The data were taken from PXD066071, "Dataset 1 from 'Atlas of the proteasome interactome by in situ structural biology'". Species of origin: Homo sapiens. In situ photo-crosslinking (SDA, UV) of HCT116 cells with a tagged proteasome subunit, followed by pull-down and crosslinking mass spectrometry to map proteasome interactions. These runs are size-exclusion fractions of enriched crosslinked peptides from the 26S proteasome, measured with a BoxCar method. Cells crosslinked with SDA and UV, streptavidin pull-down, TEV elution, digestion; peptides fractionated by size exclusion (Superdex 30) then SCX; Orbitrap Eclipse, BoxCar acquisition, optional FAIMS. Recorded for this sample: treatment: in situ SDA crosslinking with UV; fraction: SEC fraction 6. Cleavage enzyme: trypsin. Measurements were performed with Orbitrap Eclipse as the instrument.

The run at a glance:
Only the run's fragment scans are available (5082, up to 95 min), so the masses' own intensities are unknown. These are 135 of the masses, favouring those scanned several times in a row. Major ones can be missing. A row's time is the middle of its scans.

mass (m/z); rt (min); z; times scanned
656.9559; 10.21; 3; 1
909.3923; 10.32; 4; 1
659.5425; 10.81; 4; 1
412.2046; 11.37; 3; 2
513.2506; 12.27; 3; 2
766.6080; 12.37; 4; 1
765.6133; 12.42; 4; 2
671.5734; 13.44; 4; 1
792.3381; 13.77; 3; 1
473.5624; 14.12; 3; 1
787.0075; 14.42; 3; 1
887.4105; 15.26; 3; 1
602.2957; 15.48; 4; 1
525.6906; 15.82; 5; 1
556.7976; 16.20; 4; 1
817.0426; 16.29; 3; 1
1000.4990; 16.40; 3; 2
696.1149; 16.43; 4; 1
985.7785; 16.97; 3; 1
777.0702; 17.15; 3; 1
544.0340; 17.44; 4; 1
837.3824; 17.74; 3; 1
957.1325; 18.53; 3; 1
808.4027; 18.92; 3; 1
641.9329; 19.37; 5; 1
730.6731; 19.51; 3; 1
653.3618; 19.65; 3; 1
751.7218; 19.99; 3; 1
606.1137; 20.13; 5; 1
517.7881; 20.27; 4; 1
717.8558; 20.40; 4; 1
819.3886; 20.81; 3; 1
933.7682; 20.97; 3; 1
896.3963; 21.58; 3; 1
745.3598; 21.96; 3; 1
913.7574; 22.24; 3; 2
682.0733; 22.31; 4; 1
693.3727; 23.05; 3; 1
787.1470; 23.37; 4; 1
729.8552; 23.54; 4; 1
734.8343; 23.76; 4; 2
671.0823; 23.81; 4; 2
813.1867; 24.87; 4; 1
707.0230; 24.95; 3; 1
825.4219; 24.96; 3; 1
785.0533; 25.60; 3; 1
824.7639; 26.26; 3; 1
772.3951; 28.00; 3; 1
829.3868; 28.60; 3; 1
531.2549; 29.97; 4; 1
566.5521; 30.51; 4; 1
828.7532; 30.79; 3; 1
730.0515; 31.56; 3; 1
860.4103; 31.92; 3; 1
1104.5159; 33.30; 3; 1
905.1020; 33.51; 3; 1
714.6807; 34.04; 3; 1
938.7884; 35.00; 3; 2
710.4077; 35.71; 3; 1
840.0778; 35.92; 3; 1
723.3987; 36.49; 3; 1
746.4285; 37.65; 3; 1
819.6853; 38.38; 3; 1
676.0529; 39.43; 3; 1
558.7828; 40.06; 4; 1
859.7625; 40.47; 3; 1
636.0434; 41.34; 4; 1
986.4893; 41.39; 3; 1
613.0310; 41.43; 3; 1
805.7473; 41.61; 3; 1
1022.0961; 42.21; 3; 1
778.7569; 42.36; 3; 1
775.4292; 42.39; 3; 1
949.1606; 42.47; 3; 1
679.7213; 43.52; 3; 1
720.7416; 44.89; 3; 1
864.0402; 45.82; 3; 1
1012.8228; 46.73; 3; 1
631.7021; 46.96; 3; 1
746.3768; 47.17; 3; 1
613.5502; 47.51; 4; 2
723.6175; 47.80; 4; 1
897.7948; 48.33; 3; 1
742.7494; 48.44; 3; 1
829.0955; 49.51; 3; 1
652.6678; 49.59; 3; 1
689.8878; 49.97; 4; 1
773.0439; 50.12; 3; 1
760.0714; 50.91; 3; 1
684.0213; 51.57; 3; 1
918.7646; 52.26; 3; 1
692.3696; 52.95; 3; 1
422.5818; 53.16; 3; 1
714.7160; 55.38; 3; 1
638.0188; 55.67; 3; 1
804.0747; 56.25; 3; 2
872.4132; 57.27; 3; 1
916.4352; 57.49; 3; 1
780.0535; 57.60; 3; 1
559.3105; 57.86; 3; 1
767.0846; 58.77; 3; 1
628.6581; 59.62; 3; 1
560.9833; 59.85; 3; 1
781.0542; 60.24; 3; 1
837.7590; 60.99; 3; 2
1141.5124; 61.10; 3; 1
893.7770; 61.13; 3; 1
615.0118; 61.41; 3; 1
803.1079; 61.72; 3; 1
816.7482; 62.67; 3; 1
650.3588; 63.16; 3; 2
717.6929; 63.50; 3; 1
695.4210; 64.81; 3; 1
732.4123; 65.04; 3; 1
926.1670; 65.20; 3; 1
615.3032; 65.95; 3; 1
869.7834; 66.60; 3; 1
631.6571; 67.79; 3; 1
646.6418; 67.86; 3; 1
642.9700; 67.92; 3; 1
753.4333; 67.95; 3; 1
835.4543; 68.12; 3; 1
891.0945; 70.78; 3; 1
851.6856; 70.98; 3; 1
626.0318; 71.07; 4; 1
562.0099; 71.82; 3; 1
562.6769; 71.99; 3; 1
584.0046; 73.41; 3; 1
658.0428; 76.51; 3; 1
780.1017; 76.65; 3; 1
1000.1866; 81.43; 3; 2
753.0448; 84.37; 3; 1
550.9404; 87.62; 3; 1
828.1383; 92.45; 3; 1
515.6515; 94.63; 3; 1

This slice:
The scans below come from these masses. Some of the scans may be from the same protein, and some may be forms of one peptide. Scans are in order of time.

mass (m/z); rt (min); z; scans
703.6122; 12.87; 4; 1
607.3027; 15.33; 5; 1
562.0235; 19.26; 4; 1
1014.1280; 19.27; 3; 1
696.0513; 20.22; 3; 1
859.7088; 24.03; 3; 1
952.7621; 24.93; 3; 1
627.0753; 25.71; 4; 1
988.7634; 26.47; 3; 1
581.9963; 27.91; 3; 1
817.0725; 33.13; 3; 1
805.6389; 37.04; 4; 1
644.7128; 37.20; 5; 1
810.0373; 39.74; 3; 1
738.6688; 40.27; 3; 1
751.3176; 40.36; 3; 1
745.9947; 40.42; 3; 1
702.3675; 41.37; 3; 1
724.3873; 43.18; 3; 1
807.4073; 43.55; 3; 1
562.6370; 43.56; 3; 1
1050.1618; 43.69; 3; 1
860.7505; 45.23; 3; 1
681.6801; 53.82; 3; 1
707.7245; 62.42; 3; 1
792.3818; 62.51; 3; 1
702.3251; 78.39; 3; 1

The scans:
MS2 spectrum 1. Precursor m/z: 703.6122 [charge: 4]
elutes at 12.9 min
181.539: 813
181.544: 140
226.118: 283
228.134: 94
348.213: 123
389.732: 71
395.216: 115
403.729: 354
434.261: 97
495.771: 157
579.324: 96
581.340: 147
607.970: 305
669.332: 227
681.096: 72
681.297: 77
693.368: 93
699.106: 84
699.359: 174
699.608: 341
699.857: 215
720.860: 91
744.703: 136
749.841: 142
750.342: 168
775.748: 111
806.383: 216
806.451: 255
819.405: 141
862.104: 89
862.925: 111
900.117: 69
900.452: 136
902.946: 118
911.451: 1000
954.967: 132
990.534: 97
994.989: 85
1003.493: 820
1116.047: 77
Match: LNKPQPQPSPLLSTHHTQEEDISSK
Posterior probability: 0.90
Fragment assignments: 226.118 = int PQ; 228.134 = b2; 395.216 = b7-NH3^2; 403.729 = b7^2; 434.261 = y4; 495.771 = b9^2; 581.340 = b5; 607.970 = y16^3; 669.332 = y18^3; 699.106 = precursor-H2O^4; 699.359 = precursor-NH3^4; 699.608 = precursor-NH3^4+i; 699.857 = precursor-NH3^4+2i; 749.841 = y13^2; 750.342 = y13^2+i; 806.383 = y14^2; 806.451 = b7; 819.405 = y22^3; 862.104 = y23^3; 862.925 = y15^2; 900.117 = y24^3; 900.452 = y24^3+i; 902.946 = y16-NH3^2; 911.451 = y16^2; 954.967 = y17^2; 990.534 = b9; 994.989 = y18-NH3^2; 1003.493 = y18^2; 1116.047 = y20^2

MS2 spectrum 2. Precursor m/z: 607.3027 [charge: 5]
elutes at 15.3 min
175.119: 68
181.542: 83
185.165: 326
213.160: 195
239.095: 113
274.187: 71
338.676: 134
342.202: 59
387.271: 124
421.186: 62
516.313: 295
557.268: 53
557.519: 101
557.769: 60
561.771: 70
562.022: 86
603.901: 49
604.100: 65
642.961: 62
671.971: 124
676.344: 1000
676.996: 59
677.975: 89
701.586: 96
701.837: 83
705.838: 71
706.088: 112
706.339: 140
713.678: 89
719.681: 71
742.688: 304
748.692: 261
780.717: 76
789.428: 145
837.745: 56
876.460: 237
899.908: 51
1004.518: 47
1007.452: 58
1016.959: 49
Match: LVEIVHPSQEEDRHSNASQSLC(+57.02)EIVR
Posterior probability: 0.90
Fragment assignments: 175.119 = y1; 185.165 = a2; 213.160 = b2; 274.187 = y2; 338.676 = y5^2; 342.202 = b3; 387.271 = y3; 516.313 = y4; 603.901 = precursor-NH3^5; 604.100 = precursor-NH3^5+i; 676.344 = y5; 676.996 = b18^3; 719.681 = b19^3; 748.692 = b20^3; 789.428 = y6; 876.460 = y7; 1004.518 = y8

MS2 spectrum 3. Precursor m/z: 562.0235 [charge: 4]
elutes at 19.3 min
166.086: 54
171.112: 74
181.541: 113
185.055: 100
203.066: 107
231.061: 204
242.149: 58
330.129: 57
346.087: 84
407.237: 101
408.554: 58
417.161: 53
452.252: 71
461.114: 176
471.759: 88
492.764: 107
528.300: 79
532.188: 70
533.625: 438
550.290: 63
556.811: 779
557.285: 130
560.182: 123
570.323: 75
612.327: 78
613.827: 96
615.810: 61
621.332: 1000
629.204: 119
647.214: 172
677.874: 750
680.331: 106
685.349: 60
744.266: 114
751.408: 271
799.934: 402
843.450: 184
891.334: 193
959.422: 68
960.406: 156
Match: DDDDVSPFLEGLEERPQRK
Posterior probability: 0.99
Fragment assignments: 171.112 = int GL; 203.066 = a2; 231.061 = b2; 330.129 = int DDV; 346.087 = b3; 407.237 = y6^2; 417.161 = int DDVS; 452.252 = y11^3; 461.114 = b4; 471.759 = y7^2; 528.300 = y8^2; 532.188 = a5; 533.625 = y13^3; 556.811 = y9^2; 560.182 = b5; 612.327 = y10-H2O^2; 621.332 = y10^2; 629.204 = b6-H2O; 647.214 = b6; 677.874 = y11^2; 744.266 = b7; 751.408 = y12^2; 799.934 = y13^2; 843.450 = y14^2; 891.334 = b8

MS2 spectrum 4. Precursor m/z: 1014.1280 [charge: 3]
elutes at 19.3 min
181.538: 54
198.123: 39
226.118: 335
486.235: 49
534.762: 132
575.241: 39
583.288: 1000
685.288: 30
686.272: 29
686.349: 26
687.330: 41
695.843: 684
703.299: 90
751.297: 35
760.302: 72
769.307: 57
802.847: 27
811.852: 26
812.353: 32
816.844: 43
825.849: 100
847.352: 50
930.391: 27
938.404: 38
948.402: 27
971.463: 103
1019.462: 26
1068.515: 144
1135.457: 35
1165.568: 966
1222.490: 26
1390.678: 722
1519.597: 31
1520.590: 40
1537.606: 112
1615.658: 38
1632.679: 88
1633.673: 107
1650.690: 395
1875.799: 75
Match: QNSSSAQGSSSNSGGGSGIPQPPPGMSFYAAK
Posterior probability: 0.90
Fragment assignments: 198.123 = int PQ-CO; 226.118 = int PQ; 486.235 = y9^2; 534.762 = y10^2; 575.241 = b6; 583.288 = y11^2; 685.288 = b7-H2O; 686.272 = b7-NH3; 686.349 = y6; 687.330 = y13-NH3^2; 695.843 = y13^2; 703.299 = b7; 847.352 = b9; 971.463 = y9; 1068.515 = y10; 1135.457 = b12; 1165.568 = y11; 1222.490 = b13; 1390.678 = y13; 1519.597 = b18-H2O; 1520.590 = b18-NH3; 1537.606 = b18; 1632.679 = b19-H2O; 1633.673 = b19-NH3; 1650.690 = b19; 1875.799 = b21

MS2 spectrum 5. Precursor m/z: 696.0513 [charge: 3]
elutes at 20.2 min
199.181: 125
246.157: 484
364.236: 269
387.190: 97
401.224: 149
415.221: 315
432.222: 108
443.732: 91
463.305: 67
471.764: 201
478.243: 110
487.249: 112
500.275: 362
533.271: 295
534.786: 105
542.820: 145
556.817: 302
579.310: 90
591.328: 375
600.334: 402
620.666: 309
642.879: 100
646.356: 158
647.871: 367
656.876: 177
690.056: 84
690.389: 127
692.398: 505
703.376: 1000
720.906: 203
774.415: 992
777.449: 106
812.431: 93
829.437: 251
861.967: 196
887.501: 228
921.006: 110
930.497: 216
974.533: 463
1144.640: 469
Match: ILHVDNHIGISIAGLTADAR
Posterior probability: 0.99
Fragment assignments: 199.181 = a2; 246.157 = y2; 364.236 = b3; 415.221 = b7^2; 432.222 = y4; 463.305 = b4; 471.764 = b8^2; 500.275 = b9^2; 533.271 = y5; 556.817 = b10^2; 591.328 = b11-H2O^2; 600.334 = b11^2; 620.666 = y18^3; 646.356 = y6; 647.871 = b12-H2O^2; 656.876 = b12^2; 690.056 = precursor-H2O^3; 690.389 = precursor-H2O^3+i; 692.398 = b13^2; 703.376 = y7; 720.906 = b14^2; 774.415 = y8; 777.449 = b15^2; 812.431 = y16^2; 829.437 = b7; 861.967 = y17^2; 887.501 = y9; 921.006 = b18^2; 930.497 = y18^2; 974.533 = y10; 1144.640 = y12

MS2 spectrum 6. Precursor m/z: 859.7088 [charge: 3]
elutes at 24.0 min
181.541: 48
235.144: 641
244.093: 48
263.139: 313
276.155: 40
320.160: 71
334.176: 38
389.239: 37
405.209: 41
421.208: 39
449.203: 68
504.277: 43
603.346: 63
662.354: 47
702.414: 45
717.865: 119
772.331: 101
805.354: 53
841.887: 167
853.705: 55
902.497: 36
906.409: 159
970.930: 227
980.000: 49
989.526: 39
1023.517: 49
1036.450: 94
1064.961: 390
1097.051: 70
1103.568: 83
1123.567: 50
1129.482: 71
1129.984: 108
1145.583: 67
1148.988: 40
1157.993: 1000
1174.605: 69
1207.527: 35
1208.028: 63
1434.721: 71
Match: YVGEGMEEGEFSEAREDMAALEK
Posterior probability: 0.99
Fragment assignments: 235.144 = a2; 244.093 = int GEG; 263.139 = b2; 276.155 = y2; 320.160 = b3; 389.239 = y3; 421.208 = a4; 449.203 = b4; 662.354 = y6; 772.331 = y21^3; 805.354 = y22^3; 841.887 = y15^2; 853.705 = precursor-H2O^3; 970.930 = y17^2; 1036.450 = y18^2; 1064.961 = y19^2; 1129.482 = y20^2; 1129.984 = y20^2+i; 1148.988 = y21-H2O^2; 1157.993 = y21^2; 1207.527 = y22^2; 1208.028 = y22^2+i

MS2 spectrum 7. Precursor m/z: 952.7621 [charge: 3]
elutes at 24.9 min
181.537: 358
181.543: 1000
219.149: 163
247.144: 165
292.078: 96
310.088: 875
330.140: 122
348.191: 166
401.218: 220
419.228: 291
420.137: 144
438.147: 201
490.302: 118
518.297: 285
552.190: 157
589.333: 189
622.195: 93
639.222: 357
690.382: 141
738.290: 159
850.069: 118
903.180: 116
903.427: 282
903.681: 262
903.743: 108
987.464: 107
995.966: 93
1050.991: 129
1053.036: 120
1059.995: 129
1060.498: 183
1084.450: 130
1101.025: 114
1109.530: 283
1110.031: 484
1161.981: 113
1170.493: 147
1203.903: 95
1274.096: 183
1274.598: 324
Match: FVTAVATGGPDNQVHFEGYQVSNQC(+57.02)M
Posterior probability: 0.90
Fragment assignments: 219.149 = a2; 247.144 = b2; 292.078 = y2-H2O; 310.088 = y2; 330.140 = int SNQ; 348.191 = b3; 401.218 = b4-H2O; 419.228 = b4; 420.137 = y3-H2O; 438.147 = y3; 490.302 = a5; 518.297 = b5; 552.190 = y4; 589.333 = b6; 622.195 = y5-NH3; 639.222 = y5; 690.382 = b7; 738.290 = y6; 903.743 = y25^3; 995.966 = b19^2; 1050.991 = b20-H2O^2; 1059.995 = b20^2; 1060.498 = b20^2+i; 1101.025 = b21-NH3^2; 1109.530 = b21^2; 1110.031 = b21^2+i; 1274.096 = b24^2; 1274.598 = b24^2+i

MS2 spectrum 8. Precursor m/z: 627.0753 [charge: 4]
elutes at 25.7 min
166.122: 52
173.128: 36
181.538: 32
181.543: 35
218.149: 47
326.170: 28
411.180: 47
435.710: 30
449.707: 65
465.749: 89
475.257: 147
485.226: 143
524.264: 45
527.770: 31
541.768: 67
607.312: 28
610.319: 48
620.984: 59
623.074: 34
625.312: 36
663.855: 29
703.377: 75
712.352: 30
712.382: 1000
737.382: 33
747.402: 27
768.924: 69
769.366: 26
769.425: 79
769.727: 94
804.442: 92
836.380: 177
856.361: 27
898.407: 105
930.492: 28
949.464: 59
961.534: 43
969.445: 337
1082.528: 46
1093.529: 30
Match: LC(+57.02)HITSGEALPLDHTLETWIAK
Posterior probability: 0.99
Fragment assignments: 166.122 = y3^2; 218.149 = y2; 326.170 = int PLD; 411.180 = b3; 449.707 = b8^2; 475.257 = y12^3; 485.226 = b9^2; 524.264 = b4; 541.768 = b10^2; 607.312 = y10^2; 625.312 = b5; 663.855 = y11^2; 703.377 = y12-H2O^2; 712.382 = y12^2; 747.402 = y6; 768.924 = y13^2; 769.366 = b7; 769.425 = y13^2+i; 804.442 = y14^2; 898.407 = b8; 961.534 = y8; 969.445 = b9; 1082.528 = b10

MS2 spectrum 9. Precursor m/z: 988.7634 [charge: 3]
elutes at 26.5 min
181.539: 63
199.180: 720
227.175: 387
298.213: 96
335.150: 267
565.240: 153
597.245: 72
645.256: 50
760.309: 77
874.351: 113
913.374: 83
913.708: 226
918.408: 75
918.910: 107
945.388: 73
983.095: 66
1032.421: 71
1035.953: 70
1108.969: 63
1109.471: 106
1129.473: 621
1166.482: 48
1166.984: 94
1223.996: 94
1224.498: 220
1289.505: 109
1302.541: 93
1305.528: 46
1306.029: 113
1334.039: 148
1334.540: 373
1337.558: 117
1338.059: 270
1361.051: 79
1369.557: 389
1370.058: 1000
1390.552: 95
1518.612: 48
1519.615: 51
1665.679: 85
Match: LIAGYDDM(+15.99)GPHIFQTC(+57.02)PSANYFDC(+57.02)R
Posterior probability: 0.98
Fragment assignments: 199.180 = a2; 227.175 = b2; 298.213 = b3; 335.150 = y2; 565.240 = y9^2; 597.245 = y4; 645.256 = y10^2; 760.309 = y5; 874.351 = y6; 913.374 = y23^3; 913.708 = y23^3+i; 918.408 = b16^2; 918.910 = b16^2+i; 945.388 = y7; 983.095 = precursor-NH3^3; 1032.421 = y8; 1108.969 = y18^2; 1109.471 = y18^2+i; 1129.473 = y9; 1166.482 = y19^2; 1166.984 = y19^2+i; 1223.996 = y20^2; 1224.498 = y20^2+i; 1289.505 = y10; 1305.528 = y21^2; 1306.029 = y21^2+i; 1334.039 = y22^2; 1334.540 = y22^2+i; 1337.558 = y23-CH4SO^2; 1338.059 = y23-CH4SO^2+i; 1361.051 = y23-NH3^2; 1369.557 = y23^2; 1370.058 = y23^2+i; 1390.552 = y11; 1518.612 = y12; 1519.615 = y12+i; 1665.679 = y13

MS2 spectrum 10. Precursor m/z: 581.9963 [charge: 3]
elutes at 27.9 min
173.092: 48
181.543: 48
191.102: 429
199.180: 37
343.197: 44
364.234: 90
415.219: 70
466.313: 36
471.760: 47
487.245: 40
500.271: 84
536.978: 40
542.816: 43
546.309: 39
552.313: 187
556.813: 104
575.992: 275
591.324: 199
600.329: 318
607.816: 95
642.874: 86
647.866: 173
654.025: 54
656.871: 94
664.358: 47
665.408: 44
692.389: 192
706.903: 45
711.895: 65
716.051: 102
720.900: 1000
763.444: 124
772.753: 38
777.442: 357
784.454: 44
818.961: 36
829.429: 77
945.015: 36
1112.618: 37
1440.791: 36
Compared with scan 5, the neutral mass is about 342.16 Da lighter. The peaks in common include that scan's b8^2, b9^2, b10^2, b11^2, b12^2, b13^2, b14^2 and b15^2. Moved by the same mass: that scan's y5 to 191.102 (y2 here).
Match: ILHVDNHIGISIAGLTA
Posterior probability: 0.99
Fragment assignments: 173.092 = y2-H2O; 191.102 = y2; 199.180 = a2; 343.197 = y4-H2O; 364.234 = b3; 415.219 = b7^2; 471.760 = b8^2; 500.271 = b9^2; 556.813 = b10^2; 575.992 = precursor-H2O^3; 591.324 = b11-H2O^2; 600.329 = b11^2; 647.866 = b12-H2O^2; 656.871 = b12^2; 692.389 = b13^2; 711.895 = b14-H2O^2; 720.900 = b14^2; 777.442 = b15^2; 784.454 = y9-H2O; 818.961 = b16-H2O^2; 829.429 = b7; 1112.618 = b10; 1440.791 = b14

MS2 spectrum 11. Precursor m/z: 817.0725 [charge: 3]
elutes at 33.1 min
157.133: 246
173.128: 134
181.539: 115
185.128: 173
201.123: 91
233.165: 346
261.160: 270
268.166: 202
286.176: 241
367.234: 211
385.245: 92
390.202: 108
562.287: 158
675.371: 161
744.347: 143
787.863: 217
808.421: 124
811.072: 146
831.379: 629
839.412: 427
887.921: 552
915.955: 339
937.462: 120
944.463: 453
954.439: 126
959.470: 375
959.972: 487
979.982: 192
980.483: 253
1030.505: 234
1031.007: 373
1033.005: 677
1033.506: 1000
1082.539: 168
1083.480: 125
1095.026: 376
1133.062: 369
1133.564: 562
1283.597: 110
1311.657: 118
Match: LFETALLSSGFSLEDPQTHSNR
Posterior probability: 0.99
Fragment assignments: 157.133 = int AL-CO; 173.128 = int LS-CO; 185.128 = int AL; 201.123 = int LS; 233.165 = a2; 261.160 = b2; 268.166 = int TAL-H2O; 286.176 = int TAL; 385.245 = int ALLS; 390.202 = b3; 562.287 = b5; 675.371 = b6; 744.347 = y13^2; 787.863 = y14^2; 811.072 = precursor-H2O^3; 831.379 = y15^2; 839.412 = y7; 887.921 = y16^2; 944.463 = y17^2; 954.439 = y8; 979.982 = y18^2; 980.483 = y18^2+i; 1030.505 = y19^2; 1031.007 = y19^2+i; 1083.480 = y9; 1095.026 = y20^2; 1283.597 = y11

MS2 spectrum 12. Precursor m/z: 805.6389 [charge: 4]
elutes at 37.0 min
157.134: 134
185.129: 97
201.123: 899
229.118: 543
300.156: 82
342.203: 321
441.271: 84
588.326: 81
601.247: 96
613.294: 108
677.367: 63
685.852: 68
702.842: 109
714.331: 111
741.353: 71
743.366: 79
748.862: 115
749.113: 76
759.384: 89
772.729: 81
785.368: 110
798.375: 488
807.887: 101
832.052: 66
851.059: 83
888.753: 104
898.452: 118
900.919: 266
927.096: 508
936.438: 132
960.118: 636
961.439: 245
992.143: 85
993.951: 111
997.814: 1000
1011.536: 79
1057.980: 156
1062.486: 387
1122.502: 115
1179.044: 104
Match: DILVDLGHLEGADAGEEDLEQQFHYHLR
Posterior probability: 0.99
Fragment assignments: 201.123 = a2; 229.118 = b2; 300.156 = int LEG; 342.203 = b3; 441.271 = b4; 588.326 = y4; 685.852 = y10^2; 743.366 = y11^2; 807.887 = y12^2; 832.052 = y21^3; 851.059 = y22^3; 888.753 = y23^3; 900.919 = y14^2; 927.096 = y24^3; 936.438 = y15^2; 960.118 = y25^3; 993.951 = y16^2; 997.814 = y26^3; 1057.980 = y18^2; 1122.502 = y19^2; 1179.044 = y20^2

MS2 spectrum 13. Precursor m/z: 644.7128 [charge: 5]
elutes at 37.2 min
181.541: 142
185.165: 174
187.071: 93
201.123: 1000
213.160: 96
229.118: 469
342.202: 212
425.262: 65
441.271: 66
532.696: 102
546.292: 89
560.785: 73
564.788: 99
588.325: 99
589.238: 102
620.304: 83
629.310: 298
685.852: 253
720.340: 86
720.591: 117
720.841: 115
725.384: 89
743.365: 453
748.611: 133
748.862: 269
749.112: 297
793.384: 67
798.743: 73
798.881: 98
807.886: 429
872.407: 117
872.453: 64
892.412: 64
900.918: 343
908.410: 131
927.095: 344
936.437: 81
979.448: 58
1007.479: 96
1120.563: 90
The same neutral mass as scan 12, at another charge and at about the same time. Recurring here: scan 12's b4, y4, y10^2, y11^2, y12^2, y14^2, y15^2 and y24^3.
Match: DILVDLGHLEGADAGEEDLEQQFHYHLR
Posterior probability: 0.99
Fragment assignments: 185.165 = int LV-CO; 187.071 = int EG; 201.123 = a2; 213.160 = int LV; 229.118 = b2; 342.202 = b3; 425.262 = y3; 441.271 = b4; 564.788 = y8^2; 588.325 = y4; 620.304 = y9-H2O^2; 629.310 = y9^2; 685.852 = y10^2; 725.384 = y5; 743.365 = y11^2; 798.881 = y12-H2O^2; 807.886 = y12^2; 872.407 = y13^2; 872.453 = y6; 892.412 = y14-NH3^2; 900.918 = y14^2; 927.095 = y24^3; 936.437 = y15^2

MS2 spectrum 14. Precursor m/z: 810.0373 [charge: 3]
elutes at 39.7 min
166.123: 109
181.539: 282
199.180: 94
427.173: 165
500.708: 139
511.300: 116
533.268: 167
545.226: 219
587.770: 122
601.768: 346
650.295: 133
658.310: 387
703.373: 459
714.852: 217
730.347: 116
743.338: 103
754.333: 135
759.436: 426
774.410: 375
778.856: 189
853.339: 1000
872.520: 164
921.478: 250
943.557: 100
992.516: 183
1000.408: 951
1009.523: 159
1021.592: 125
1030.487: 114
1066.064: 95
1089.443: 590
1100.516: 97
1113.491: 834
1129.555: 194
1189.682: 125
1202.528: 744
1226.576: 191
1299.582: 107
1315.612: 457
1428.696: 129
Match: DRTSGNVEDDLIIFPDDCEFK
Posterior probability: 0.90
Fragment assignments: 427.173 = y7^2; 500.708 = y8^2; 545.226 = b10^2; 601.768 = b11^2; 658.310 = b12^2; 714.852 = b13^2; 730.347 = b7; 853.339 = y7; 1000.408 = y8; 1089.443 = b10; 1113.491 = y9; 1202.528 = b11; 1226.576 = y10; 1315.612 = b12; 1428.696 = b13

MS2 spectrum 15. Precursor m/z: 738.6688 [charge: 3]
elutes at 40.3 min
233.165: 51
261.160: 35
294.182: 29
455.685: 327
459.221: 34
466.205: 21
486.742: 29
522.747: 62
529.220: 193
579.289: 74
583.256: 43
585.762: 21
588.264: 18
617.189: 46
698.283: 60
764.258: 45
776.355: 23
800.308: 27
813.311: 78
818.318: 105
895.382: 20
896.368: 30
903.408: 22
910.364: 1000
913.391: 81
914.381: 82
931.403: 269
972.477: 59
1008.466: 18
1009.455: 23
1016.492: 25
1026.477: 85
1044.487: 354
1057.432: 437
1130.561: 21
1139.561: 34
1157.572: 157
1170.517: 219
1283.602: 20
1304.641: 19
Match: TSGNVEDDLIIFPDDC(+57.02)EFK
Posterior probability: 0.99
Fragment assignments: 233.165 = int IF-CO; 261.160 = int IF; 294.182 = y2; 455.685 = y7^2; 459.221 = b5; 529.220 = y8^2; 583.256 = y4; 585.762 = y9^2; 588.264 = b6; 617.189 = int PDDC(+57.02)E; 698.283 = y5; 764.258 = int PDDC(+57.02)EF; 800.308 = b8-H2O; 813.311 = y6; 818.318 = b8; 903.408 = a9; 910.364 = y7; 913.391 = b9-H2O; 914.381 = b9-NH3; 931.403 = b9; 1016.492 = a10; 1026.477 = b10-H2O; 1044.487 = b10; 1057.432 = y8; 1139.561 = b11-H2O; 1157.572 = b11; 1170.517 = y9; 1283.602 = y10; 1304.641 = b12

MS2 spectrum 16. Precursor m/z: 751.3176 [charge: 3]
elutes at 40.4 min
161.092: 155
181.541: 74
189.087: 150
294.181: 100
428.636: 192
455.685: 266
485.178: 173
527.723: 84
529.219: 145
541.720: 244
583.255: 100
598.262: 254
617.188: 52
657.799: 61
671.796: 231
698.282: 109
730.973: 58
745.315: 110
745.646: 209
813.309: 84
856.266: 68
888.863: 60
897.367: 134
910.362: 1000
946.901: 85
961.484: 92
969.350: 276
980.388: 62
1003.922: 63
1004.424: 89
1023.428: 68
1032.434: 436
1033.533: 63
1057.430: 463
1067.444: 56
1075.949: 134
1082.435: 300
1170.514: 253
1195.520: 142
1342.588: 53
Compared with scan 15, the neutral mass is about 37.95 Da heavier. Recurring here: scan 15's y4, y5, y6, y7, y7^2, y8, y8^2 and y9. Moved by the same mass: scan 15's b8 to 856.266, b9 to 969.350, b10 to 1082.435, b11 to 1195.520, b12 to 1342.588.
Match: TSGNVEDDLIIFPDDC(+57.02)EFK with a calcium ion in place of two protons (+37.947 Da); the site is not settled
Posterior probability: 0.90
Fragment assignments: 161.092 = a2; 189.087 = b2; 294.181 = y2; 455.685 = y7^2; 529.219 = y8^2; 583.255 = y4; 617.188 = int PDDC(+57.02)E; 698.282 = y5; 745.315 = precursor-H2O^3; 745.646 = precursor-NH3^3; 813.309 = y6; 856.266 = b8; 897.367 = y14^2; 910.362 = y7; 946.901 = y15^2; 969.350 = b9; 1003.922 = y16^2; 1004.424 = y16^2+i; 1023.428 = y17-H2O^2; 1032.434 = y17^2; 1057.430 = y8; 1067.444 = y18-NH3^2; 1075.949 = y18^2; 1082.435 = b10; 1170.514 = y9; 1195.520 = b11; 1342.588 = b12

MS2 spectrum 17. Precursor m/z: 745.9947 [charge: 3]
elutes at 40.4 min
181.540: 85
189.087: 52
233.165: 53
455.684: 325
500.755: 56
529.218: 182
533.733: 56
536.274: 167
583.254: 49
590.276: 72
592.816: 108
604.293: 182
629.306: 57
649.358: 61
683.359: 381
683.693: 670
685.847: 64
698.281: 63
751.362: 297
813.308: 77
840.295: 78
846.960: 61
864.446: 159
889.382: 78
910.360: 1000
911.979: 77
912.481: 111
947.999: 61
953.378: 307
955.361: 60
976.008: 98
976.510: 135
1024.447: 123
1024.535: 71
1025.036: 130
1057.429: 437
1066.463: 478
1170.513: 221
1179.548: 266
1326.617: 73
Relative to scan 15, the neutral mass is about 21.98 Da heavier. Shared peaks include that scan's y4, y5, y6, y7, y7^2, y8, y8^2 and y9. Moved by the same mass: that scan's b8 to 840.295, b9 to 953.378, b10 to 1066.463, b11 to 1179.548, b12 to 1326.617.
Match: TSGNVEDDLIIFPDDC(+57.02)EFK with a sodium ion in place of a proton (+21.982 Da); the site is not settled
Posterior probability: 0.90
Fragment assignments: 189.087 = b2; 455.684 = y7^2; 529.218 = y8^2; 583.254 = y4; 698.281 = y5; 813.308 = y6; 840.295 = b8; 889.382 = y14^2; 910.360 = y7; 953.378 = b9; 1024.447 = y17^2; 1057.429 = y8; 1066.463 = b10; 1170.513 = y9; 1179.548 = b11; 1326.617 = b12

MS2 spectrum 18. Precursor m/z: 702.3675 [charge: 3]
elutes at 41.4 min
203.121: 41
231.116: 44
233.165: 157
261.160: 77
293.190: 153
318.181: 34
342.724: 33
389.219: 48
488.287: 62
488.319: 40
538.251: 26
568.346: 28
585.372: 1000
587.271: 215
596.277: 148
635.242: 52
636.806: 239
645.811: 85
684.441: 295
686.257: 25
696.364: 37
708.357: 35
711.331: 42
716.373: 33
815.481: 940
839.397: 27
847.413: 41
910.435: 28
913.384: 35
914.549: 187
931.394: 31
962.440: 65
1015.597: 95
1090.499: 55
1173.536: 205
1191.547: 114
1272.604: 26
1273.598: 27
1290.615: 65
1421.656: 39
Match: FIGAVNNMDQTVMVPSLLR
Posterior probability: 0.99
Fragment assignments: 203.121 = int VM-CO; 231.116 = int VM; 233.165 = a2; 261.160 = b2; 293.190 = y5^2; 318.181 = b3; 342.724 = y6^2; 389.219 = b4; 488.287 = b5; 488.319 = y4; 568.346 = y5-NH3; 585.372 = y5; 684.441 = y6; 696.364 = precursor-H2O^3; 716.373 = b7; 815.481 = y7; 847.413 = b8; 914.549 = y8; 962.440 = b9; 1015.597 = y9; 1090.499 = b10; 1173.536 = b11-H2O; 1191.547 = b11; 1272.604 = b12-H2O; 1273.598 = b12-NH3; 1290.615 = b12; 1421.656 = b13

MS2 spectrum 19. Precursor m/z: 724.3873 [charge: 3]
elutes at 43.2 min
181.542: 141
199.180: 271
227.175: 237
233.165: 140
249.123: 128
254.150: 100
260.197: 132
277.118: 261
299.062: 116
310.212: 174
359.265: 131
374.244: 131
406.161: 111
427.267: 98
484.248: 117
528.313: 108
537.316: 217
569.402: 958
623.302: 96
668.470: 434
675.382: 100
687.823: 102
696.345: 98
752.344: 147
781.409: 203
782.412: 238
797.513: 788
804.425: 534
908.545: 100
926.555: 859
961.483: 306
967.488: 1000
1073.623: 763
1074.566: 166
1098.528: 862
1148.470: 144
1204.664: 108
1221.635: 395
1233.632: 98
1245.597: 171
Match: KANITFEYMFEEVPIVIK
Posterior probability: 0.99
Fragment assignments: 249.123 = int TF; 260.197 = y2; 277.118 = int FE; 310.212 = int VPI; 359.265 = y3; 406.161 = int FEE; 427.267 = b4; 484.248 = b8^2; 528.313 = b5; 537.316 = y9^2; 569.402 = y5; 623.302 = b10^2; 668.470 = y6; 675.382 = b6; 687.823 = b11^2; 752.344 = b12^2; 797.513 = y7; 804.425 = b7; 908.545 = y8-H2O; 926.555 = y8; 967.488 = b8; 1073.623 = y9; 1098.528 = b9; 1204.664 = y10; 1245.597 = b10

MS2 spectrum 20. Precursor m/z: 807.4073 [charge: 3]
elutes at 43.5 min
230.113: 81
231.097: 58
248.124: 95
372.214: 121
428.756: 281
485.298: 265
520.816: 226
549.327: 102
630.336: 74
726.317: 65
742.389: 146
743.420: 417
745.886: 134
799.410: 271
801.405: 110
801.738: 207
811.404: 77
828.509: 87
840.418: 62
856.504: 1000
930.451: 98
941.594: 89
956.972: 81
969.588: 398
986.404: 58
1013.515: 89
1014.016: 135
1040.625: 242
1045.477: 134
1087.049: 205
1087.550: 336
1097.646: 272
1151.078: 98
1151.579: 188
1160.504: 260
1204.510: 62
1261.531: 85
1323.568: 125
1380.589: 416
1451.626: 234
Match: RPYGVGLLIAGYDDMGPHIFQT
Posterior probability: 0.99
Fragment assignments: 230.113 = y2-H2O; 231.097 = y2-NH3; 248.124 = y2; 372.214 = b7^2; 428.756 = b8^2; 485.298 = b9^2; 520.816 = b10^2; 549.327 = b11^2; 630.336 = b6; 726.317 = y13^2; 742.389 = y6; 743.420 = b7; 745.886 = b14^2; 799.410 = y7; 801.405 = precursor-H2O^3; 801.738 = precursor-NH3^3; 811.404 = b15^2; 828.509 = a8; 856.504 = b8; 930.451 = y8; 941.594 = a9; 956.972 = b18^2; 969.588 = b9; 1013.515 = b19^2; 1014.016 = b19^2+i; 1040.625 = b10; 1045.477 = y9; 1087.049 = b20^2; 1087.550 = b20^2+i; 1097.646 = b11; 1151.078 = b21^2; 1151.579 = b21^2+i; 1160.504 = y10; 1323.568 = y11; 1380.589 = y12; 1451.626 = y13

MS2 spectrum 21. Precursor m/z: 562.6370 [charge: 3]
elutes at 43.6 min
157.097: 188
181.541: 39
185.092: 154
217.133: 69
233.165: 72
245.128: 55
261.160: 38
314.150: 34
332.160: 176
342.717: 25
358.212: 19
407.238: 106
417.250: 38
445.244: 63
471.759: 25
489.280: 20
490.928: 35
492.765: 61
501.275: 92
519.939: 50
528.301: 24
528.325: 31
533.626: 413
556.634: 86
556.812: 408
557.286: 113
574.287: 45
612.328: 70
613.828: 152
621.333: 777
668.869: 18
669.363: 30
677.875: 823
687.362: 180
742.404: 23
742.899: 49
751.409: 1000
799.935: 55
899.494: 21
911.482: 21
Against scan 3, this peptide measures about 559.18 Da lighter. Shared peaks include scan 3's y7^2, y8^2, y9^2, y10^2, y11^2, y12^2, y13^2 and y13^3. Shifted by that mass: scan 3's b7 to 185.092 (b2 here), b8 to 332.160 (b3 here).
Match: SPFLEGLEERPQRK
Posterior probability: 0.99
Fragment assignments: 157.097 = a2; 185.092 = b2; 217.133 = int PF-CO; 233.165 = int FL-CO; 245.128 = int PF; 261.160 = int FL; 314.150 = b3-H2O; 332.160 = b3; 342.717 = y5^2; 358.212 = int PFL; 407.238 = y6^2; 417.250 = a4; 445.244 = b4; 471.759 = y7^2; 501.275 = y12^3; 528.301 = y8^2; 528.325 = y4; 533.626 = y13^3; 556.634 = precursor-H2O^3; 556.812 = y9^2; 574.287 = b5; 612.328 = y10-H2O^2; 621.333 = y10^2; 668.869 = y11-H2O^2; 669.363 = y11-NH3^2; 677.875 = y11^2; 742.404 = y12-H2O^2; 742.899 = y12-NH3^2; 751.409 = y12^2; 799.935 = y13^2

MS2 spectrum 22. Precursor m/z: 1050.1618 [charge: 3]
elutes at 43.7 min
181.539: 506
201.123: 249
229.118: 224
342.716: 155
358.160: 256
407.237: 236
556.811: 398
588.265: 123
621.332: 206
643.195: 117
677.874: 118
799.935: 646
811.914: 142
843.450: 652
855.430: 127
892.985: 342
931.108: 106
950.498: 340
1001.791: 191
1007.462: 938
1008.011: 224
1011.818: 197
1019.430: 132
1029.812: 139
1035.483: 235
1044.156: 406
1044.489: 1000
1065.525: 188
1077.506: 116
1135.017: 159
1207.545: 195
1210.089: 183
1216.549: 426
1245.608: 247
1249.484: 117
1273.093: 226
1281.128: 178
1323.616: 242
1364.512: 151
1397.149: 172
Compared with scan 3, this peptide measures about 903.40 Da heavier. Recurring here: scan 3's y6^2, y9^2, y10^2, y11^2, y13^2 and y14^2. Moved by the same mass: that scan's b3 to 1249.484 (b10 here), b4 to 1364.512 (b11 here).
Match: DLEFTIYDDDDVSPFLEGLEERPQRK, carrying a sodium ion in place of a proton (+21.982 Da) at an undetermined site
Posterior probability: 0.90
Fragment assignments: 201.123 = a2; 229.118 = b2; 342.716 = y5^2; 358.160 = b3; 407.237 = y6^2; 556.811 = y9^2; 588.265 = b5-H2O; 621.332 = y10^2; 677.874 = y11^2; 799.935 = y13^2; 843.450 = y14^2; 892.985 = y15^2; 931.108 = y23^3; 950.498 = y16^2; 1008.011 = y17^2; 1011.818 = y25^3; 1019.430 = b8; 1044.156 = precursor-H2O^3; 1044.489 = precursor-NH3^3; 1065.525 = y18^2; 1249.484 = b10; 1364.512 = b11

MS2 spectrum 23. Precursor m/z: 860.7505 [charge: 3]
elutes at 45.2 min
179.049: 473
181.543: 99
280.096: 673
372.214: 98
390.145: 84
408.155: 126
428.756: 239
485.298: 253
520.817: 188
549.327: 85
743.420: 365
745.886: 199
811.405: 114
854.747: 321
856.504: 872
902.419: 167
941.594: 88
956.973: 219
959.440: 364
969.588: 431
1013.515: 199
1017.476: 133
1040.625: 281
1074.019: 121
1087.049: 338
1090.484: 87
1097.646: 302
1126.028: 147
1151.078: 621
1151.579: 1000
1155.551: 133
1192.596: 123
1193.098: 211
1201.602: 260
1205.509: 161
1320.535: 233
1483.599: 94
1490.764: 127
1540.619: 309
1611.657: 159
Relative to scan 20, the neutral mass is about 160.03 Da heavier. The peaks in common include that scan's b11, b11^2, b14^2, b15^2, b18^2, b19^2, b20^2 and b21^2. Moved by the same mass: scan 20's y2 to 408.155 (y3 here), y6 to 902.419 (y7 here), y7 to 959.440 (y8 here), y8 to 1090.484 (y9 here), y9 to 1205.509 (y10 here).
Match: RPYGVGLLIAGYDDMGPHIFQTC(+57.02)
Posterior probability: 0.99
Fragment assignments: 179.049 = y1; 280.096 = y2; 372.214 = b7^2; 390.145 = y3-H2O; 408.155 = y3; 428.756 = b8^2; 485.298 = b9^2; 520.817 = b10^2; 549.327 = b11^2; 743.420 = b7; 745.886 = b14^2; 811.405 = b15^2; 854.747 = precursor-H2O^3; 856.504 = b8; 902.419 = y7; 941.594 = a9; 956.973 = b18^2; 959.440 = y8; 969.588 = b9; 1013.515 = b19^2; 1040.625 = b10; 1087.049 = b20^2; 1090.484 = y9; 1097.646 = b11; 1151.078 = b21^2; 1151.579 = b21^2+i; 1192.596 = b22-H2O^2; 1193.098 = b22-NH3^2; 1201.602 = b22^2; 1205.509 = y10; 1320.535 = y11; 1483.599 = y12; 1490.764 = b14; 1540.619 = y13; 1611.657 = y14

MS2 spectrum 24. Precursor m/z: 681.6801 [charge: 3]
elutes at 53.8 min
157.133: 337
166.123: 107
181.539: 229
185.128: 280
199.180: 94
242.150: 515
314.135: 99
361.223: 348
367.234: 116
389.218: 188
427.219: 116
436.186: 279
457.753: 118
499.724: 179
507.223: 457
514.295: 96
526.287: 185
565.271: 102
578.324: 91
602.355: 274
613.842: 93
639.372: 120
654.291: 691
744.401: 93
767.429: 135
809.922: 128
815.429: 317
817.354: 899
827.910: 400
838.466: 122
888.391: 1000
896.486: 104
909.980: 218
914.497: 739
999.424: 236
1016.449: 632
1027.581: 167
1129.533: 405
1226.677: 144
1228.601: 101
Match: ALGFPESLVIQAYFAC(+57.02)EK
Posterior probability: 0.99
Fragment assignments: 157.133 = a2; 185.128 = b2; 242.150 = b3; 314.135 = int PES; 361.223 = a4; 389.218 = b4; 427.219 = int PESL; 436.186 = y3; 499.724 = y8-H2O^2; 507.223 = y4; 526.287 = int PESLV; 565.271 = y9^2; 639.372 = int PESLVI; 654.291 = y5; 815.429 = b8; 817.354 = y6; 827.910 = y14^2; 888.391 = y7; 896.486 = b9-H2O; 914.497 = b9; 999.424 = y8-NH3; 1016.449 = y8; 1027.581 = b10; 1129.533 = y9; 1226.677 = b12; 1228.601 = y10

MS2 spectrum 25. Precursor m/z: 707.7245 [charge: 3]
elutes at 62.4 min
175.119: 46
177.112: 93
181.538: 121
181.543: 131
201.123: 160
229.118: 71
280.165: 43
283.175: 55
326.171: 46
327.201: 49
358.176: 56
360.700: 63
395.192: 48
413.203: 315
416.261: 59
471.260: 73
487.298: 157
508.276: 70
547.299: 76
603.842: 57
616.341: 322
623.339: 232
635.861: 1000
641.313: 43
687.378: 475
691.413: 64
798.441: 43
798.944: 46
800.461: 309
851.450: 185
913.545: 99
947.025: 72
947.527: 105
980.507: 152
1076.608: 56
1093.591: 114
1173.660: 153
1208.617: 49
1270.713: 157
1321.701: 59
Match: DLPSLDPLPPYILAEAQLR
Posterior probability: 0.99
Fragment assignments: 175.119 = y1; 201.123 = a2; 229.118 = b2; 326.171 = b3; 358.176 = int PPY; 395.192 = b4-H2O; 413.203 = b4; 416.261 = y3; 471.260 = int LPPY; 487.298 = y4; 508.276 = b5-H2O; 616.341 = y5; 623.339 = int PSLDPL; 635.861 = y11^2; 641.313 = b6; 687.378 = y6; 798.441 = y14^2; 798.944 = y14^2+i; 800.461 = y7; 851.450 = b8; 913.545 = y8; 947.025 = y17^2; 947.527 = y17^2+i; 1076.608 = y9; 1173.660 = y10; 1208.617 = b11; 1270.713 = y11; 1321.701 = b12

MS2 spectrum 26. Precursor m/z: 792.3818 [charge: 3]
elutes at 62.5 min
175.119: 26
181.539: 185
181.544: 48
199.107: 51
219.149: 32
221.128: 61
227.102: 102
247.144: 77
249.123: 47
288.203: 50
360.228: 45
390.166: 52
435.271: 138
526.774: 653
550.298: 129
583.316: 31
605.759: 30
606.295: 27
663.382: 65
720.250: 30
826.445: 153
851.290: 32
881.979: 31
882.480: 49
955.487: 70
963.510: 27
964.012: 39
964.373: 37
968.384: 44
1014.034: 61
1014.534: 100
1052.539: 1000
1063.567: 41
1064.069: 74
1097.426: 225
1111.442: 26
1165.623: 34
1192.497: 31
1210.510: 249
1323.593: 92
Match: VFIMDSC(+57.02)DELIPEYLN(+0.98)FIR
Posterior probability: 0.99
Fragment assignments: 175.119 = y1; 199.107 = int PE-CO; 219.149 = a2; 227.102 = int PE; 247.144 = b2; 288.203 = y2; 360.228 = b3; 390.166 = int PEY; 435.271 = y3; 526.774 = y8^2; 550.298 = y4; 583.316 = y9^2; 606.295 = b5; 663.382 = y5; 826.445 = y6; 955.487 = y7; 968.384 = b8; 1052.539 = y8; 1097.426 = b9; 1165.623 = y9; 1192.497 = b10-H2O; 1210.510 = b10; 1323.593 = b11

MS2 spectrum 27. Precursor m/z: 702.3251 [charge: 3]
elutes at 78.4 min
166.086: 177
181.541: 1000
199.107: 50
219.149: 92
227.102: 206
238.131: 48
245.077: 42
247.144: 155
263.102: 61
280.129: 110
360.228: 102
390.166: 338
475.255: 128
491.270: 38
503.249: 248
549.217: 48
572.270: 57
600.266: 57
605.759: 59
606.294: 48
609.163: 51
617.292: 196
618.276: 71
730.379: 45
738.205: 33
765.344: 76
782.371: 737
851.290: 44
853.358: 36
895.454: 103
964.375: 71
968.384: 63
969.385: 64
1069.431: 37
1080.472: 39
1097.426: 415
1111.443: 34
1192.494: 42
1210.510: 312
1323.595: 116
Compared with scan 26, the neutral mass is about 270.17 Da lighter. The peaks in common include that scan's b2, b3, b5, b8, b9, b10 and b11. Moved by the same mass: that scan's y4 to 280.129 (y2 here), y8 to 782.371 (y6 here), y9 to 895.454 (y7 here).
Match: VFIMDSC(+57.02)DELIPEYLNF
Posterior probability: 0.99
Fragment assignments: 166.086 = y1; 199.107 = int PE-CO; 219.149 = a2; 227.102 = int PE; 245.077 = int DE; 247.144 = b2; 263.102 = y2-NH3; 280.129 = y2; 360.228 = b3; 390.166 = int PEY; 491.270 = b4; 503.249 = int IPEY; 606.294 = b5; 617.292 = int PEYLN; 765.344 = y6-NH3; 782.371 = y6; 853.358 = b7; 895.454 = y7; 968.384 = b8; 969.385 = b8+i; 1069.431 = a9; 1097.426 = b9; 1192.494 = b10-H2O; 1210.510 = b10; 1323.595 = b11

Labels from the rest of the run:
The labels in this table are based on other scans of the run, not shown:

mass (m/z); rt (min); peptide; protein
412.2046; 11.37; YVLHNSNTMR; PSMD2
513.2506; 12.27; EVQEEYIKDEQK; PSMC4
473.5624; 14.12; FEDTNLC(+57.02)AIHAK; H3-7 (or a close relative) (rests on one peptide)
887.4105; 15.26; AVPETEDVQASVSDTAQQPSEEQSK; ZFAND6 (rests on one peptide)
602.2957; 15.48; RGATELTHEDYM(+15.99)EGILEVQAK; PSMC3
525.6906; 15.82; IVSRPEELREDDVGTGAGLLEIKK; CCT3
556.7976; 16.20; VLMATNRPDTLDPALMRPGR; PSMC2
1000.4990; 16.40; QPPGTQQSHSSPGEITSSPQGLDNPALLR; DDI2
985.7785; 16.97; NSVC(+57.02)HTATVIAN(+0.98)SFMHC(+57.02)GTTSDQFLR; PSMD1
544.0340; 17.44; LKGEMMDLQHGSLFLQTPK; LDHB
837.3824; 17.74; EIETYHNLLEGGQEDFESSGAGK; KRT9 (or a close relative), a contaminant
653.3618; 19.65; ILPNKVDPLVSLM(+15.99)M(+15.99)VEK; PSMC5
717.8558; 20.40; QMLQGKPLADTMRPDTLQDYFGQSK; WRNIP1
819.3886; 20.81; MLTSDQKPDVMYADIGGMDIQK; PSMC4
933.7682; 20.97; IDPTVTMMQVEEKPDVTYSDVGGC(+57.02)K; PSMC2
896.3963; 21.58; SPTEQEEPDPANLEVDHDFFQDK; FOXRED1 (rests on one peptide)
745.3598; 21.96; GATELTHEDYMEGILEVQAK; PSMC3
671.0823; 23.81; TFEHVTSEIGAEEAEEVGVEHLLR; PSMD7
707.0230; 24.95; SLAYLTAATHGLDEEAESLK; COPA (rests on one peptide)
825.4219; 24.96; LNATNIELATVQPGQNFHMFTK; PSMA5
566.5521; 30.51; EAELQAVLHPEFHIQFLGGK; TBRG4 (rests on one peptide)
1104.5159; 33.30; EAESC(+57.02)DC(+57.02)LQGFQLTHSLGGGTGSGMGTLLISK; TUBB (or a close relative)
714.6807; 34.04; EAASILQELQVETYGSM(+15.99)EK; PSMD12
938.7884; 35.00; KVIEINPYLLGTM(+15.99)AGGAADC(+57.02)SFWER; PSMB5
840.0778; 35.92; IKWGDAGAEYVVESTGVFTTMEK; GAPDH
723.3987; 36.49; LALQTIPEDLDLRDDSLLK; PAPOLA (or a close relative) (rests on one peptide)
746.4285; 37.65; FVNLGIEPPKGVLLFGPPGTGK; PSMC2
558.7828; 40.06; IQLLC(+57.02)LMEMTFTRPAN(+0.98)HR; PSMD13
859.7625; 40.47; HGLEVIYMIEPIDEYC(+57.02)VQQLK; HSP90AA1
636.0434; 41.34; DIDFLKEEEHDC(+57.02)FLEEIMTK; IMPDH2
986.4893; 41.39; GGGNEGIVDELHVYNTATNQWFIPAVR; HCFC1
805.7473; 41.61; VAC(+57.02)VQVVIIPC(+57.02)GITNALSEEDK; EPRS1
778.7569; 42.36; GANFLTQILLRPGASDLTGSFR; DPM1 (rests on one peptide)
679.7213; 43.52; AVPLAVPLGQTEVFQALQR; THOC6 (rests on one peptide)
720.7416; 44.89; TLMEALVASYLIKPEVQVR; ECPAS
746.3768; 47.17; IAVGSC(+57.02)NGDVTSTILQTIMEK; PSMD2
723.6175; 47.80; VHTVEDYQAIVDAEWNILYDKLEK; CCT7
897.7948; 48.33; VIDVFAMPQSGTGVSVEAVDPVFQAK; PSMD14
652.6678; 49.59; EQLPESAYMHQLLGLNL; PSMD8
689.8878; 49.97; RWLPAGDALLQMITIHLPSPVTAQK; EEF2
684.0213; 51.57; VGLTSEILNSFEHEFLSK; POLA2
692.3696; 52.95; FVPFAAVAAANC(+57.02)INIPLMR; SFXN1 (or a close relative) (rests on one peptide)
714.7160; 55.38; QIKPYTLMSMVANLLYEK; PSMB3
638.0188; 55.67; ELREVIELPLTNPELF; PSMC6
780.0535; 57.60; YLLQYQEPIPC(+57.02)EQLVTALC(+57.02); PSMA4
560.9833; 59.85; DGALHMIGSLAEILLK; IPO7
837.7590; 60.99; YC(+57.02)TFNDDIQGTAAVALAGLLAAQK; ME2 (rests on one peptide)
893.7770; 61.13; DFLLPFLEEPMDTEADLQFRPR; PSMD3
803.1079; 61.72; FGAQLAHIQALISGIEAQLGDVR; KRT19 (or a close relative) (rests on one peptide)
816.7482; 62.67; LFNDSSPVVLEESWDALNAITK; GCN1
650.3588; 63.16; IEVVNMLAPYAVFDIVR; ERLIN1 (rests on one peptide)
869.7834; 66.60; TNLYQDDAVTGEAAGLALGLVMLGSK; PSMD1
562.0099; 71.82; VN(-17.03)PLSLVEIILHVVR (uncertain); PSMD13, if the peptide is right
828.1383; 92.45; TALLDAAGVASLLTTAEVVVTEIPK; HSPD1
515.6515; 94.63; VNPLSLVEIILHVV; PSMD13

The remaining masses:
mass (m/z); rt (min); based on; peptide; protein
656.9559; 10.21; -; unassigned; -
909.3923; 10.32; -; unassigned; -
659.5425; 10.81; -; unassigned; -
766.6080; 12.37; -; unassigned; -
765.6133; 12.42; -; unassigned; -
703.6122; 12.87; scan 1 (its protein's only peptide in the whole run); LNKPQPQPSPLLSTHHTQEEDISSK; ERCC6L (rests on one peptide)
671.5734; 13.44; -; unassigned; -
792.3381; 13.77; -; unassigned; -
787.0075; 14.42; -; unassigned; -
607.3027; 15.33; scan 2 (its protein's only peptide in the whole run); LVEIVHPSQEEDRHSNASQSLC(+57.02)EIVR; PPP6R3 (rests on one peptide)
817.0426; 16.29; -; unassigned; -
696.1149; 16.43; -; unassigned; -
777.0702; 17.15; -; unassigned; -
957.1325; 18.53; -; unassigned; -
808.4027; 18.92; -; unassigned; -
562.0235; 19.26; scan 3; DDDDVSPFLEGLEERPQRK; PSMA1
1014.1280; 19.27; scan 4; QNSSSAQGSSSNSGGGSGIPQPPPGMSFYAAK; ECPAS
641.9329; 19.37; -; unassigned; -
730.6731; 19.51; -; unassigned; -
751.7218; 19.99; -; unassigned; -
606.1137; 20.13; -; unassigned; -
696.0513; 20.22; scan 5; ILHVDNHIGISIAGLTADAR; PSMA1
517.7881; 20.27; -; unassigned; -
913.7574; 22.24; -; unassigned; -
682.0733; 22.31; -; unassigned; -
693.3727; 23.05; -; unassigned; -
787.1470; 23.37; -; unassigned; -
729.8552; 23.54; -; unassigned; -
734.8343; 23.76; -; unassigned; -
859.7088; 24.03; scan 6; YVGEGMEEGEFSEAREDMAALEK; TUBA1A (or a close relative)
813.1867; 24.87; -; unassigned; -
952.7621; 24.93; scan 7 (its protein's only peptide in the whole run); FVTAVATGGPDNQVHFEGYQVSNQC(+57.02)M; NPLOC4 (rests on one peptide)
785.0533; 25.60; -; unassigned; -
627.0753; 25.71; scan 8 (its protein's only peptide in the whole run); LC(+57.02)HITSGEALPLDHTLETWIAK; ZFAND1 (rests on one peptide)
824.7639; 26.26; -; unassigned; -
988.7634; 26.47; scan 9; LIAGYDDM(+15.99)GPHIFQTC(+57.02)PSANYFDC(+57.02)R; PSMA1
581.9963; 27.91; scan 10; ILHVDNHIGISIAGLTA; PSMA1
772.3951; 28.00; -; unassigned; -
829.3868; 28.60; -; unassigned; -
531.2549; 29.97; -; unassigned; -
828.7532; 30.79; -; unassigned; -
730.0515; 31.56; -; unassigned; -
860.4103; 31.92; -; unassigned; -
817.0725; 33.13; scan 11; LFETALLSSGFSLEDPQTHSNR; HSP90AB1
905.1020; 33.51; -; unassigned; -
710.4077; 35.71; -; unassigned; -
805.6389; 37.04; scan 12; DILVDLGHLEGADAGEEDLEQQFHYHLR; MID1IP1
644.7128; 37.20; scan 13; DILVDLGHLEGADAGEEDLEQQFHYHLR; MID1IP1
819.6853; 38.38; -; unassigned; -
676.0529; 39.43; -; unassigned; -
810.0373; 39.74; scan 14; DRTSGNVEDDLIIFPDDCEFK; ADRM1
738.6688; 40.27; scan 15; TSGNVEDDLIIFPDDC(+57.02)EFK; ADRM1
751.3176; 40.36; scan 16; TSGNVEDDLIIFPDDC(+57.02)EFK, carrying a calcium ion in place of two protons (+37.947 Da) at an undetermined site; ADRM1
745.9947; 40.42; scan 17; TSGNVEDDLIIFPDDC(+57.02)EFK and a sodium ion in place of a proton (+21.982 Da), position not fixed by the fragments; ADRM1
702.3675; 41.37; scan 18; FIGAVNNMDQTVMVPSLLR; MID1IP1
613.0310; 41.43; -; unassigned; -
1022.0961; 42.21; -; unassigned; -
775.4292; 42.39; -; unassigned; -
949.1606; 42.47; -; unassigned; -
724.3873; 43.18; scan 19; KANITFEYMFEEVPIVIK; EIF3H
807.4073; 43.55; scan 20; RPYGVGLLIAGYDDMGPHIFQT; PSMA1
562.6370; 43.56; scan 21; SPFLEGLEERPQRK; PSMA1
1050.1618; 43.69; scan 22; DLEFTIYDDDDVSPFLEGLEERPQRK plus a sodium ion in place of a proton (+21.982 Da), site not determined; PSMA1
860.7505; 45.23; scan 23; RPYGVGLLIAGYDDMGPHIFQTC(+57.02); PSMA1
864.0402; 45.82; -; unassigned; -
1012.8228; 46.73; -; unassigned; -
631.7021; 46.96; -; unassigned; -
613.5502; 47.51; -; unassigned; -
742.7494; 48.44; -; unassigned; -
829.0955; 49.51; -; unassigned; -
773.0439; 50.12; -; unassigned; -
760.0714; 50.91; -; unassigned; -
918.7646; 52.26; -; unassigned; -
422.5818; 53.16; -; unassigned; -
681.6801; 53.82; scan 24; ALGFPESLVIQAYFAC(+57.02)EK; RAD23A
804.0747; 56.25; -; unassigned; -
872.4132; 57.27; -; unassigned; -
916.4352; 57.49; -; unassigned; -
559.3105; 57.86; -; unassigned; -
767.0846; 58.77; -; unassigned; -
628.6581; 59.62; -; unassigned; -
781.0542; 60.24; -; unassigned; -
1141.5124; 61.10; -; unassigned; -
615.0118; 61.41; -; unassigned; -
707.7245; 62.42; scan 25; DLPSLDPLPPYILAEAQLR; CTU2
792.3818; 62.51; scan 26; VFIMDSC(+57.02)DELIPEYLN(+0.98)FIR; HSP90AB1
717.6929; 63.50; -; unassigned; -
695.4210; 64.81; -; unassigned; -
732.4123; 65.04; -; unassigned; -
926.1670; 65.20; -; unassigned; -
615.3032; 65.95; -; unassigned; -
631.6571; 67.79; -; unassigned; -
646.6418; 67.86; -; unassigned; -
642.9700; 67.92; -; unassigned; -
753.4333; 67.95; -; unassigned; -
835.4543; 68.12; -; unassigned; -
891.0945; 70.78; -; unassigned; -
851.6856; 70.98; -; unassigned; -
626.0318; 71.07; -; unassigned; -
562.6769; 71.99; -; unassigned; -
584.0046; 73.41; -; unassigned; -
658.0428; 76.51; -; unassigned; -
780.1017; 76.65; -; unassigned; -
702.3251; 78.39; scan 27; VFIMDSC(+57.02)DELIPEYLNF; HSP90AB1 (or a close relative)
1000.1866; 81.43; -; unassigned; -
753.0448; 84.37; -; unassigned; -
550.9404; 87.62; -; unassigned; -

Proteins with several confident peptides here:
- Scans 3, 5, 9, 10, 20, 21, 22 and 23: 8 peptides of Proteasome subunit alpha type-1 (PSMA1, P25786). These scans cover residues 63-82, 126-157 and 218-243 of its 263 residues.
- Scans 11, 26 and 27: 3 peptides of Heat shock protein HSP 90-beta (HSP90AB1, P08238). These scans cover residues 360-378 and 658-679 of its 724 residues. 1 of the peptides could also come from a close relative.
- Scans 12, 13 and 18: 2 peptides of Mid1-interacting protein 1 (MID1IP1, Q9NPA3). These scans cover residues 21-39 and 125-152 of its 183 residues.
- Scans 14, 15, 16 and 17: 2 peptides of Proteasomal ubiquitin receptor ADRM1 (ADRM1, Q16186). These scans cover residues 63-83 of its 407 residues.